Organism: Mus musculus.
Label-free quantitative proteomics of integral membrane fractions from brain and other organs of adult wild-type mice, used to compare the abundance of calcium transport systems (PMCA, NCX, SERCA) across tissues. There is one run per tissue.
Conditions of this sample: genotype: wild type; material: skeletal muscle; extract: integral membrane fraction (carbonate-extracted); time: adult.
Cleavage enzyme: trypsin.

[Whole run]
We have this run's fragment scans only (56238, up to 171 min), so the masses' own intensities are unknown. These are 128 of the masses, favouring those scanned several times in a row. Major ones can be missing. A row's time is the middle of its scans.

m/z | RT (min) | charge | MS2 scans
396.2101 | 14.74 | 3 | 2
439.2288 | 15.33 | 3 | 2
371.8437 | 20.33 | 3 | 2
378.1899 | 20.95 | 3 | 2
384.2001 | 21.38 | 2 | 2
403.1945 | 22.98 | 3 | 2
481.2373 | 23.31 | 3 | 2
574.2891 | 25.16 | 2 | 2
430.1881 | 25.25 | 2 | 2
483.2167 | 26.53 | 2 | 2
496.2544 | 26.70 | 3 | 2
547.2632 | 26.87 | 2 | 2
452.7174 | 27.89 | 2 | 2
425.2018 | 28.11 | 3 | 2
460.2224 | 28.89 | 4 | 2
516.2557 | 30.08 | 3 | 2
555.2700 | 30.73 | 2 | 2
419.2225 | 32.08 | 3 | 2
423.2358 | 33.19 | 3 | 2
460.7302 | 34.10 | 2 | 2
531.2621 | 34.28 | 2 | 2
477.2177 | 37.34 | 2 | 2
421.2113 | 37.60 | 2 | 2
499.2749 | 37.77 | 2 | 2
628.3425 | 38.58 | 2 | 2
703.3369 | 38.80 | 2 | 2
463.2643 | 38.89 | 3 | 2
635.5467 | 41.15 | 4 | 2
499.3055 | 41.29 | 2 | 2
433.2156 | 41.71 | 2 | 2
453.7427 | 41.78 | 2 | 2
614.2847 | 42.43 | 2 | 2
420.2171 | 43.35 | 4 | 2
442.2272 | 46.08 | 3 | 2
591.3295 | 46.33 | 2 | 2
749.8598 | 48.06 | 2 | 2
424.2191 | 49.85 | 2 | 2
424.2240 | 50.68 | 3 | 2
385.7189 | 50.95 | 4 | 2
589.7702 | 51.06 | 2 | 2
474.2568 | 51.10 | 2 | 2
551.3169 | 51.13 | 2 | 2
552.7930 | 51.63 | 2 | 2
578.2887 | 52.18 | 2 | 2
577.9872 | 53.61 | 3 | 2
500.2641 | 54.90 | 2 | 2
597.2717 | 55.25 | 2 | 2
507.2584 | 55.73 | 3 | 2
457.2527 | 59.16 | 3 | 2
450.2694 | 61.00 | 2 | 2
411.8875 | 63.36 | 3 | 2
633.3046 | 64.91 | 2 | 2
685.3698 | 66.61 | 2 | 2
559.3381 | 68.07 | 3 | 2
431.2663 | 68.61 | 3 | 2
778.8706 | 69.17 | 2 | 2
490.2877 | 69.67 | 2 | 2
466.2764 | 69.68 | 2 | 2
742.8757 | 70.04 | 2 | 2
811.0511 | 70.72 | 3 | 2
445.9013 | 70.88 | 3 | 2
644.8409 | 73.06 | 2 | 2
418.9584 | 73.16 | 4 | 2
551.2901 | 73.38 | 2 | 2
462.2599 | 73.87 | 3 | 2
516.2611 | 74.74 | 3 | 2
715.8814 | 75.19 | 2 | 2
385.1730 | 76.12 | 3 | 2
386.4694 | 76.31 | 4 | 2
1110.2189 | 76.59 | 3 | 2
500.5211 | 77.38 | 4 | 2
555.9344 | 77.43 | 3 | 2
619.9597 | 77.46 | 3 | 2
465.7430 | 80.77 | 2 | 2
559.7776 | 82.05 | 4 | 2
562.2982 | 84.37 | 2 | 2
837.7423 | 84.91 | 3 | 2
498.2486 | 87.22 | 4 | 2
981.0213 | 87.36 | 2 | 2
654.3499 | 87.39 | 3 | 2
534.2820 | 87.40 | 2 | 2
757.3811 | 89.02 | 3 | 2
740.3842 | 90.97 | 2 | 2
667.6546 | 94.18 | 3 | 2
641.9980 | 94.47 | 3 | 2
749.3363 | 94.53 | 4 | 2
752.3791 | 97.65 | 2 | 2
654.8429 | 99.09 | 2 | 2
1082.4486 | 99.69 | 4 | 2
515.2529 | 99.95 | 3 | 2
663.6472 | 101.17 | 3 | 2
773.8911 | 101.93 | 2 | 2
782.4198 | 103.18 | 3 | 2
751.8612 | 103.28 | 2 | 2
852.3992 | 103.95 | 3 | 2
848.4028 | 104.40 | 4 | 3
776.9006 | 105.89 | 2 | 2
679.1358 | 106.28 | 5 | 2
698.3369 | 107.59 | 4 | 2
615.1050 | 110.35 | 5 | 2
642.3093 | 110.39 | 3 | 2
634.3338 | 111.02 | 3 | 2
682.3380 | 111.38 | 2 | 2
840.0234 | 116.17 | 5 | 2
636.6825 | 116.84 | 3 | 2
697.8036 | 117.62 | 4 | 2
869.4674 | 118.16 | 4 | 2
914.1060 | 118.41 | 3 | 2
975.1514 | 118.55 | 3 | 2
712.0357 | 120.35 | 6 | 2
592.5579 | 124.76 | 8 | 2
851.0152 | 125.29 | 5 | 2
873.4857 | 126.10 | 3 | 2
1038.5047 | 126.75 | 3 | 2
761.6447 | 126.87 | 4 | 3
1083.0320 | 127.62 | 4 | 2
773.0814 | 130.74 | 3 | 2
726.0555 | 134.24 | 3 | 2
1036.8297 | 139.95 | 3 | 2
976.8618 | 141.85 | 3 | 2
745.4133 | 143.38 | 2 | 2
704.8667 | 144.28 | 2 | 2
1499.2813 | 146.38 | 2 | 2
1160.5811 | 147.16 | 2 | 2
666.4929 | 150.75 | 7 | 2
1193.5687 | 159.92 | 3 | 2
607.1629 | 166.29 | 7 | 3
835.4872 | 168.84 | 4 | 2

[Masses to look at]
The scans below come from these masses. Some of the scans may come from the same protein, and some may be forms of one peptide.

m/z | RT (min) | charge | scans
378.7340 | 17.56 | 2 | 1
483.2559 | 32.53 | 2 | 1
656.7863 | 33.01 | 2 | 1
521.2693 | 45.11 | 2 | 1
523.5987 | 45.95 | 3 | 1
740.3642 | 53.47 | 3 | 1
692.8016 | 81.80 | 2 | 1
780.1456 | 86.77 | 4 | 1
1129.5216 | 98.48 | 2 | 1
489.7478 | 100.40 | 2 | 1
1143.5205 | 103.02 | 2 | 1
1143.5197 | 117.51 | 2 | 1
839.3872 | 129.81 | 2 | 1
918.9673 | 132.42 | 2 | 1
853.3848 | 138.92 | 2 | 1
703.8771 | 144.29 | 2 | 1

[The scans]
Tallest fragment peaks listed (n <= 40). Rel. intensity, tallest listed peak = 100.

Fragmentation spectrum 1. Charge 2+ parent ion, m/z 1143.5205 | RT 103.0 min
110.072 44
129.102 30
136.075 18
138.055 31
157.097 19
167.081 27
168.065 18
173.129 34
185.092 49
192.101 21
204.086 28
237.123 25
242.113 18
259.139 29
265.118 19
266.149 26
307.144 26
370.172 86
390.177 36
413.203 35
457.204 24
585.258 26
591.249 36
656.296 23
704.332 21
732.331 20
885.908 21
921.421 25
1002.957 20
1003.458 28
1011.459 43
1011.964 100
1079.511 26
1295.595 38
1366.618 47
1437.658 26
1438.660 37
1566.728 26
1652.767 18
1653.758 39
ID: YTPSGQSGAAASES(fo)LFISNHAY
Confidence in the match: 35%
Protein: Fructose-bisphosphate aldolase A (Aldoa, P05064), if the peptide is right
Peak labels: 110.072 imm. H | 136.075 imm. Y | 237.123 a2 | 242.113 int(PSG) | 265.118 b2 | 370.172 int(PSGQ) | 390.177 y3 | 457.204 int(PSGQS) | 591.249 y5 | 704.332 y6 | 1002.957 y20-NH3²⁺ | 1003.458 y20-NH3²⁺ isotope | 1011.459 y20²⁺ | 1011.964 y20²⁺ isotope | 1079.511 y9 | 1295.595 y11 | 1366.618 y12 | 1437.658 y13 | 1438.660 y13 isotope | 1652.767 y16

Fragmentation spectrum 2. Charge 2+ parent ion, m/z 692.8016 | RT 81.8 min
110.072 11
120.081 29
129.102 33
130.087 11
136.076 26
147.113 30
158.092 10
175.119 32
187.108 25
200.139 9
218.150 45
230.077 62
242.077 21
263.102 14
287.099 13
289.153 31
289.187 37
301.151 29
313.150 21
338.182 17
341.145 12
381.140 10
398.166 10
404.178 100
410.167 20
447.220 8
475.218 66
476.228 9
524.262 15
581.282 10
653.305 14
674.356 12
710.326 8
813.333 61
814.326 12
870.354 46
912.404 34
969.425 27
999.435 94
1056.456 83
ID: GGDVSVC(cam)E(cam)WYR
Confidence in the match: 65%
Protein: Cytochrome c oxidase subunit 6B1 (Cox6b1, P56391), if the peptide is right
Peak labels: 136.076 imm. Y | 158.092 y1-NH3 | 175.119 y1 | 230.077 b3 | 338.182 y2 | 398.166 b5-H2O | 524.262 y3 | 710.326 y4 | 870.354 y5 | 969.425 y6 | 1056.456 y7

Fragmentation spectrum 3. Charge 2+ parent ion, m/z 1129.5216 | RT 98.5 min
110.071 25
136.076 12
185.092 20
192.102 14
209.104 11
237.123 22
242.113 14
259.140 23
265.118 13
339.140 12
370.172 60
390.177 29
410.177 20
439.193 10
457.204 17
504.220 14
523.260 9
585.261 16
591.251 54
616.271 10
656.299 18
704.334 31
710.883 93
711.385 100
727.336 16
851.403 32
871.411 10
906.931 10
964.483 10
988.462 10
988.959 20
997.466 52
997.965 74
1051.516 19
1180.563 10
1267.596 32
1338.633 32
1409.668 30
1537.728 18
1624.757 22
ID: YTPSGQSGAAASESLFISNHAY
Confidence in the match: 99%
Protein: Fructose-bisphosphate aldolase A (Aldoa, P05064)
Peak labels: 110.071 imm. H | 136.076 imm. Y | 185.092 int(PS) | 209.104 int(HA) | 237.123 a2 | 242.113 int(PSG) | 265.118 b2 | 339.140 int(SNH) | 370.172 int(PSGQ) | 390.177 y3 | 410.177 int(SNHA) | 457.204 int(PSGQS) | 504.220 y4 | 591.251 y5 | 616.271 b6-H2O | 704.334 y6 | 851.403 y7 | 964.483 y8 | 988.462 y20-H2O²⁺ | 988.959 y20-NH3²⁺ | 997.466 y20²⁺ | 997.965 y20²⁺ isotope | 1051.516 y9 | 1180.563 y10 | 1267.596 y11 | 1338.633 y12 | 1409.668 y13 | 1537.728 y15 | 1624.757 y16

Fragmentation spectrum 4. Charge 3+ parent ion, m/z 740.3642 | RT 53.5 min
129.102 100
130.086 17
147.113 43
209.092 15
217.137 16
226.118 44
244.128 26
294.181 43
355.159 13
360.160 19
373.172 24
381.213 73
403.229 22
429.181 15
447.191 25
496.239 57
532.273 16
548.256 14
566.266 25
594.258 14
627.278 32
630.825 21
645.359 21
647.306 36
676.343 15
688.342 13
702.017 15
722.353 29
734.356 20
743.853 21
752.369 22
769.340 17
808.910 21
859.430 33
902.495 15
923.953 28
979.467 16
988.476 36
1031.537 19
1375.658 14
ID: DKEETIQDTQEEKLEGGAAK
Confidence in the match: 99%
Protein: Band 4.1-like protein 2 (Epb41l2, O70318)
Peak labels: 129.102 y1-H2O | 130.086 y1-NH3 | 147.113 y1 | 226.118 b2-H2O | 244.128 b2 | 355.159 b3-H2O | 373.172 b3 | 403.229 y5 | 532.273 y6 | 630.825 y12²⁺ | 645.359 y7 | 688.342 y13²⁺ | 702.017 y19³⁺ | 734.356 p-H2O³⁺ | 743.853 y14-NH3²⁺ | 752.369 y14²⁺ | 808.910 y15²⁺ | 859.430 y16²⁺ | 902.495 y9 | 923.953 y17²⁺ | 979.467 y18-H2O²⁺ | 988.476 y18²⁺ | 1031.537 y10 | 1375.658 y13

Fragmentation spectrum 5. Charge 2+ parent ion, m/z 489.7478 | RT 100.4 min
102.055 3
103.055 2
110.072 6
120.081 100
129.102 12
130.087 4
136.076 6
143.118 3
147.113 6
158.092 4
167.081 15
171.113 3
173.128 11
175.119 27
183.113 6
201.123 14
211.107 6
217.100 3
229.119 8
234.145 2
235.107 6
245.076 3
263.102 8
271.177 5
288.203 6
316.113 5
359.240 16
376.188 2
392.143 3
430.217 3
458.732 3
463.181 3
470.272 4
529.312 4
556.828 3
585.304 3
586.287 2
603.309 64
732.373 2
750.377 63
ID: (fo)-TVFDEAIR
Confidence in the match: 80%
Also possible: T(fo)VFDEAIR - 5%
Protein: Ras-related C3 botulinum toxin substrate 1 (Rac1, P63001) (or a close relative)
Peak labels (best match): 102.055 a1 | 120.081 imm. F | 158.092 y1-NH3 | 175.119 y1 | 201.123 a2 | 211.107 b2-H2O | 229.119 b2 | 235.107 int(FD-CO) | 245.076 int(DE) | 263.102 int(FD) | 271.177 y2-NH3 | 288.203 y2 | 316.113 int(DEA) | 359.240 y3 | 376.188 b3 | 392.143 int(FDE) | 463.181 int(FDEA) | 470.272 y4-H2O | 585.304 y5-H2O | 586.287 y5-NH3 | 603.309 y5 | 732.373 y6-H2O | 750.377 y6

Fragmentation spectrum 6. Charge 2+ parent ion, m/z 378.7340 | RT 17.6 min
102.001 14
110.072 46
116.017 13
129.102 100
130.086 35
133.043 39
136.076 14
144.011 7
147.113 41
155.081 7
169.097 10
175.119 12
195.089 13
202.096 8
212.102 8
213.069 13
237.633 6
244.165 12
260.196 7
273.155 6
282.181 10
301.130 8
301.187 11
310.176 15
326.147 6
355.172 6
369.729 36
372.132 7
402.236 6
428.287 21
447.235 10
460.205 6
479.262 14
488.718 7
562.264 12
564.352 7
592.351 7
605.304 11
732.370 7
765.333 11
ID: EAKPALK
Confidence in the match: 95%
Protein: Band 4.1-like protein 2 (Epb41l2, O70318)
Peak labels: 129.102 y1-H2O | 130.086 y1-NH3 | 147.113 y1 | 260.196 y2 | 282.181 int(PAL) | 301.187 a3 | 369.729 p-H2O²⁺ | 428.287 y4 | 479.262 b5-H2O | 592.351 b6-H2O
Likely also present: AHGHGIC(cam)TGPK (3+, m/z 378.85): 244.165 y2 | 402.236 y4 | 460.205 b5 | 562.264 y5 | 732.370 y7

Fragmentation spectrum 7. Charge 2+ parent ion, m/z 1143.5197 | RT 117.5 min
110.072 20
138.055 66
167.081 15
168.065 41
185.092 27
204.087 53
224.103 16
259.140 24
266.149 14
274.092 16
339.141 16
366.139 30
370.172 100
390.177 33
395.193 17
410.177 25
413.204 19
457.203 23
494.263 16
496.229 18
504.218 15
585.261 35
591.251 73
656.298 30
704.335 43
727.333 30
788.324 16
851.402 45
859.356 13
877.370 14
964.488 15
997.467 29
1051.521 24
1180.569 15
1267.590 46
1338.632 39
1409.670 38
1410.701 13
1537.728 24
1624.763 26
Relative to scan 3, the neutral mass is about 28.00 Da heavier. Shared peaks include that scan's y9, y10, y11, y12, y13, y15, y16 and y20²⁺.
ID: (fo)-YTPSGQSGAAASESLFISNHAY
Confidence in the match: 50%
Also possible: YT(fo)PSGQSGAAASESLFISNHAY - 25%; YTPS(fo)GQSGAAASESLFISNHAY - 5%
Protein: Fructose-bisphosphate aldolase A (Aldoa, P05064), if the peptide is right
Peak labels (best match): 110.072 imm. H | 167.081 int(PS-H2O) | 185.092 int(PS) | 339.141 int(SNH) | 370.172 int(PSGQ) | 390.177 y3 | 410.177 int(SNHA) | 457.203 int(PSGQS) | 504.218 y4 | 591.251 y5 | 704.335 y6 | 788.324 b8-H2O | 851.402 y7 | 859.356 b9-H2O | 877.370 b9 | 964.488 y8 | 997.467 y20²⁺ | 1051.521 y9 | 1180.569 y10 | 1267.590 y11 | 1338.632 y12 | 1409.670 y13 | 1537.728 y15 | 1624.763 y16

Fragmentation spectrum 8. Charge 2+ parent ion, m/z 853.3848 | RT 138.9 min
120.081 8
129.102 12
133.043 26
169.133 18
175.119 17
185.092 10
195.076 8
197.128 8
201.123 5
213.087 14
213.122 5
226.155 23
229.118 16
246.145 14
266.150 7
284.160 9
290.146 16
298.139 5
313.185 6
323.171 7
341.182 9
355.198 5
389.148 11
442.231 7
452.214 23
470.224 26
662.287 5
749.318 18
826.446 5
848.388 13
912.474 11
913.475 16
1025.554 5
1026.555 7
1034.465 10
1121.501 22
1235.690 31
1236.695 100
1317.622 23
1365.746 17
ID: (fo)-SLC(cam)PVSWVSAWDDR
Confidence in the match: 70%
Also possible: S(fo)LC(cam)PVSWVSAWDDR - 20%
Protein: Cytochrome c oxidase subunit 6B1 (Cox6b1, P56391)
Peak labels (best match): 133.043 imm. C(cam) | 175.119 y1 | 201.123 a2 | 229.118 b2 | 266.150 int(PVS-H2O) | 284.160 int(PVS) | 290.146 y2 | 389.148 b3 | 662.287 y5 | 749.318 y6 | 848.388 y7 | 1034.465 y8 | 1121.501 y9 | 1317.622 y11

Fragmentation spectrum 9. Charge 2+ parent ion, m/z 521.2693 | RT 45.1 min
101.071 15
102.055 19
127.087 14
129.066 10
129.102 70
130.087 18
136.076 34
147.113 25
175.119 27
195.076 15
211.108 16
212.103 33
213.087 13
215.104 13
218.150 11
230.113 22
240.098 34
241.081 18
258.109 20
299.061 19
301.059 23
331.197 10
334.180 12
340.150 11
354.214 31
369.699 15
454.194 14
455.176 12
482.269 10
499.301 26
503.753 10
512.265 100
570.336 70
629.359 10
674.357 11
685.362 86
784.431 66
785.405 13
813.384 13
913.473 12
ID: QEVAQD(-h2o)TLR
Confidence in the match: 50%
Also possible: QEVAQDT(-h2o)LR - 35%
Protein: Torsin-1A-interacting protein 2 (Tor1aip2, Q8BYU6)
Peak labels (best match): 101.071 a1 | 102.055 imm. E | 175.119 y1 | 230.113 a2 | 240.098 b2-H2O | 241.081 b2-NH3 | 258.109 b2 | 334.180 y6-H2O²⁺ | 340.150 b3-NH3 | 512.265 p-H2O²⁺ | 685.362 y6 | 784.431 y7 | 913.473 y8

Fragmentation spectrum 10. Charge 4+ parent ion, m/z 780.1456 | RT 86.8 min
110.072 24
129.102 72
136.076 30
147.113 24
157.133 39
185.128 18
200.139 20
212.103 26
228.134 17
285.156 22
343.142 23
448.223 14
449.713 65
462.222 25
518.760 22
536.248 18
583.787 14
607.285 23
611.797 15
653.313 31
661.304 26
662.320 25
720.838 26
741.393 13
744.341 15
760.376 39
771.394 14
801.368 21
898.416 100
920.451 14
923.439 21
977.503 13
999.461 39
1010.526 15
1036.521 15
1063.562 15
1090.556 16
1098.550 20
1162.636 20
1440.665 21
ID: ALSDHHVYLEGTLLKPNMVTPGHAC(cam)TQK
Confidence in the match: 99%
Protein: Fructose-bisphosphate aldolase A (Aldoa, P05064)
Peak labels: 110.072 imm. H | 129.102 y1-H2O | 136.076 imm. Y | 147.113 y1 | 157.133 a2 | 185.128 b2 | 212.103 int(PN) | 343.142 int(PNM) | 449.713 y8²⁺ | 462.222 b8²⁺ | 518.760 b9²⁺ | 536.248 y4 | 607.285 y5 | 611.797 b11²⁺ | 653.313 b12-H2O²⁺ | 661.304 b6 | 662.320 b12²⁺ | 720.838 y13²⁺ | 744.341 y6 | 760.376 b7 | 801.368 y7 | 898.416 y8 | 923.439 b8 | 999.461 y9 | 1010.526 b18²⁺ | 1036.521 b9 | 1440.665 y13

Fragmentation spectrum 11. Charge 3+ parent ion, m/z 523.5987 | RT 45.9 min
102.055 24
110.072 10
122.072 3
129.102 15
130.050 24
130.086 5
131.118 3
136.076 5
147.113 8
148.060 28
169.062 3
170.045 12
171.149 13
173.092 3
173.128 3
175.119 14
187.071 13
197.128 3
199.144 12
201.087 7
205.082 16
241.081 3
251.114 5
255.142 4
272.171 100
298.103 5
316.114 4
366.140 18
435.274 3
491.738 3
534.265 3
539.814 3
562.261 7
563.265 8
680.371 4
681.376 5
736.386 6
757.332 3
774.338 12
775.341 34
ID: VVVHKETELAEEGE
Confidence in the match: 80%
Protein: Band 4.1-like protein 2 (Epb41l2, O70318), if the peptide is right
Peak labels: 102.055 imm. E | 110.072 imm. H | 130.050 y1-H2O | 148.060 y1 | 171.149 a2 | 187.071 y2-H2O | 199.144 b2 | 205.082 y2 | 316.114 y3-H2O | 435.274 b4

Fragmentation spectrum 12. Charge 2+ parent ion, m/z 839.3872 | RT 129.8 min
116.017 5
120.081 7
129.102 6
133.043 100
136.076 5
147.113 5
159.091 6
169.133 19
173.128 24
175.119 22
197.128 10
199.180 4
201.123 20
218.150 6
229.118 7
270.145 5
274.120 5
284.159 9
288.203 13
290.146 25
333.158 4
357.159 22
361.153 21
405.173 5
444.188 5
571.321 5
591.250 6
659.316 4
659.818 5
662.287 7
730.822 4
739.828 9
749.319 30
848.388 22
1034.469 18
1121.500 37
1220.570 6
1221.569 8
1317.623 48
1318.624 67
ID: SLC(cam)PVSWVSAWDDR
Confidence in the match: 99%
Protein: Cytochrome c oxidase subunit 6B1 (Cox6b1, P56391)
Peak labels: 133.043 imm. C(cam) | 159.091 imm. W | 169.133 int(PV-CO) | 173.128 a2 | 175.119 y1 | 197.128 int(PV) | 201.123 b2 | 274.120 int(LC(cam)) | 284.159 int(PVS) | 290.146 y2 | 333.158 a3 | 357.159 int(C(cam)PV) | 361.153 b3 | 405.173 y3 | 444.188 int(C(cam)PVS) | 591.250 y4 | 659.316 y11²⁺ | 659.818 y11²⁺ isotope | 662.287 y5 | 730.822 y12-NH3²⁺ | 749.319 y6 | 848.388 y7 | 1034.469 y8 | 1121.500 y9 | 1220.570 y10 | 1221.569 y10 isotope | 1317.623 y11 | 1318.624 y11 isotope

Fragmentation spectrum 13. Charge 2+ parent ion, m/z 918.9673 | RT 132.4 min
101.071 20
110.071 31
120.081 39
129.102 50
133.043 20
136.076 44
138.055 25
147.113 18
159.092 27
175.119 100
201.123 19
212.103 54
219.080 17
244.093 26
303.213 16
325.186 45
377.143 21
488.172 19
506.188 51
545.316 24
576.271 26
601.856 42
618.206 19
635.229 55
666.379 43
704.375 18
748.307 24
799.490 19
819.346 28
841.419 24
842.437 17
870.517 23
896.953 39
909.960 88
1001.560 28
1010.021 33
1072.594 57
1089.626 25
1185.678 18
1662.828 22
ID: (fo)-FSNEEIAMATVTALRR
Confidence in the match: 35%
Protein: Fructose-bisphosphate aldolase A (Aldoa, P05064), if the peptide is right
Peak labels: 120.081 imm. F | 175.119 y1 | 201.123 int(TV) | 244.093 int(NE) | 377.143 b3 | 488.172 b4-H2O | 506.188 b4 | 545.316 y10²⁺ | 601.856 y11²⁺ | 618.206 b5-NH3 | 635.229 b5 | 666.379 y12²⁺ | 748.307 b6 | 799.490 y7-NH3 | 819.346 b7 | 870.517 y8-NH3 | 909.960 p-H2O²⁺ | 1001.560 y9-NH3 | 1072.594 y10-NH3 | 1089.626 y10 | 1185.678 y11-NH3 | 1662.828 b15

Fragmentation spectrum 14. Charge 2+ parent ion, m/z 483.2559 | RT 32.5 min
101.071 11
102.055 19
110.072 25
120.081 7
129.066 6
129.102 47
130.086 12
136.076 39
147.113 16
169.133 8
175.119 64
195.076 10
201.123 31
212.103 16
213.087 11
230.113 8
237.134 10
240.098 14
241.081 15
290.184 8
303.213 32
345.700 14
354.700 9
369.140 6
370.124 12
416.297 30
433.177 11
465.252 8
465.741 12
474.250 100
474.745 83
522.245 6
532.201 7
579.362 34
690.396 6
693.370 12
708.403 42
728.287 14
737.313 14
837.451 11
ID: QEEYIKR
Confidence in the match: 99%
Protein: Fructose-bisphosphate aldolase A (Aldoa, P05064)
Peak labels: 101.071 a1 | 102.055 imm. E | 136.076 imm. Y | 175.119 y1 | 230.113 a2 | 240.098 b2-H2O | 241.081 b2-NH3 | 290.184 y4²⁺ | 303.213 y2 | 345.700 y5-H2O²⁺ | 369.140 b3-H2O | 370.124 b3-NH3 | 416.297 y3 | 474.250 p-H2O²⁺ | 474.745 p-NH3²⁺ | 532.201 b4-H2O | 579.362 y4 | 690.396 y5-H2O | 708.403 y5 | 837.451 y6

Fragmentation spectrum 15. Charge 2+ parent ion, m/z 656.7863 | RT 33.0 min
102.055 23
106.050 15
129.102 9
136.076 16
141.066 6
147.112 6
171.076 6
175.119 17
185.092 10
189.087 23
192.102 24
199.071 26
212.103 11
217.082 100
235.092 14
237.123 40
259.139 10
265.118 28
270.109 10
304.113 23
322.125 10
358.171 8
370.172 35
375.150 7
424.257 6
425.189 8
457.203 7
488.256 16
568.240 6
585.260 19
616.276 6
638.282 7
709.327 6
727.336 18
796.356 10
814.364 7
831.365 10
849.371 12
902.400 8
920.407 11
Relative to scan 3, the neutral mass is about 945.47 Da lighter. Recurring here: that scan's b2. Moved by the same mass: that scan's y9 to 106.050 (y1 here), y10 to 235.092 (y2 here), y11 to 322.125 (y3 here).
ID: YTPSGQSGAAASES
Confidence in the match: 90%
Protein: Fructose-bisphosphate aldolase A (Aldoa, P05064)
Peak labels: 102.055 imm. E | 106.050 y1 | 136.076 imm. Y | 185.092 int(PS) | 217.082 y2-H2O | 235.092 y2 | 237.123 a2 | 265.118 b2 | 304.113 y3-H2O | 322.125 y3 | 370.172 int(PSGQ) | 375.150 y4-H2O | 457.203 int(PSGQS) | 616.276 b6-H2O | 831.365 b9-H2O | 849.371 b9 | 902.400 b10-H2O | 920.407 b10

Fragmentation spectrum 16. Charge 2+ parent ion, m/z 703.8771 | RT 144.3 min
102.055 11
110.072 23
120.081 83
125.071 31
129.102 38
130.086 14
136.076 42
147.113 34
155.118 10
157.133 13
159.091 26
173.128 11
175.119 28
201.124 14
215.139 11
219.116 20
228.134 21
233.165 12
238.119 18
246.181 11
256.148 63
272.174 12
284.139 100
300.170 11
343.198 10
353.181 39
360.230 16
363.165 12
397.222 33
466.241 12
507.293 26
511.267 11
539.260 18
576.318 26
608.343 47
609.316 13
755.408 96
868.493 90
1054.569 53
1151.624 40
ID: (fo)-NLPWLFTFNVK
Confidence in the match: 90%
Protein: Band 4.1-like protein 2 (Epb41l2, O70318)
Peak labels: 120.081 imm. F | 129.102 y1-H2O | 130.086 y1-NH3 | 147.113 y1 | 159.091 imm. W | 228.134 a2 | 238.119 b2-H2O | 246.181 y2 | 272.174 int(WL-CO) | 284.139 int(PW) | 300.170 int(WL) | 343.198 y3-NH3 | 353.181 b3 | 363.165 int(TFN) | 397.222 int(LPW) | 507.293 y4 | 511.267 a4 | 539.260 b4 | 576.318 y9²⁺ | 608.343 y5 | 755.408 y6 | 868.493 y7 | 1054.569 y8 | 1151.624 y9

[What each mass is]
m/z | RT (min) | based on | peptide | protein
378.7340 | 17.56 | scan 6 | EAKPALK | Epb41l2
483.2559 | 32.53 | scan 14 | QEEYIKR | Aldoa
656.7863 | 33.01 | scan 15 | YTPSGQSGAAASES | Aldoa
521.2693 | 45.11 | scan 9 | QEVAQD(-h2o)TLR (site uncertain) | Tor1aip2
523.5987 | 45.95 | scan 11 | VVVHKETELAEEGE (uncertain) | Epb41l2, if the peptide is right
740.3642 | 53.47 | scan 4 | DKEETIQDTQEEKLEGGAAK | Epb41l2
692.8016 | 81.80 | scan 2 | GGDVSVC(cam)E(cam)WYR (uncertain) | Cox6b1, if the peptide is right
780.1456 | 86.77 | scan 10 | ALSDHHVYLEGTLLKPNMVTPGHAC(cam)TQK | Aldoa
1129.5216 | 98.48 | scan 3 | YTPSGQSGAAASESLFISNHAY | Aldoa
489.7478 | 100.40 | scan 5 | (fo)-TVFDEAIR (site uncertain) | Rac1 (or a close relative)
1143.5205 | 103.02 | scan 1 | YTPSGQSGAAASES(fo)LFISNHAY (only a guess) | Aldoa, if the peptide is right
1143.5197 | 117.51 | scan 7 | (fo)-YTPSGQSGAAASESLFISNHAY (uncertain) | Aldoa, if the peptide is right
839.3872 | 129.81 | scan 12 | SLC(cam)PVSWVSAWDDR | Cox6b1
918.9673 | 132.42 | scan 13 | (fo)-FSNEEIAMATVTALRR (only a guess) | Aldoa, if the peptide is right
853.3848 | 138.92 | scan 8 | (fo)-SLC(cam)PVSWVSAWDDR (site uncertain) | Cox6b1
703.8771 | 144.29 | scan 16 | (fo)-NLPWLFTFNVK | Epb41l2

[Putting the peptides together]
- Scans 3, 10, 14 and 15: 4 peptides of Fructose-bisphosphate aldolase A (Aldoa, P05064). These scans cover residues 216-243, 325-331 and 343-364 of its 364 residues. Scans 1, 7 and 13 may belong here too.
- Scans 4, 6 and 16: 3 peptides of Band 4.1-like protein 2 (Epb41l2, O70318). These scans cover residues 145-151, 165-184 and 278-288 of its 988 residues. Scan 11 may belong here too.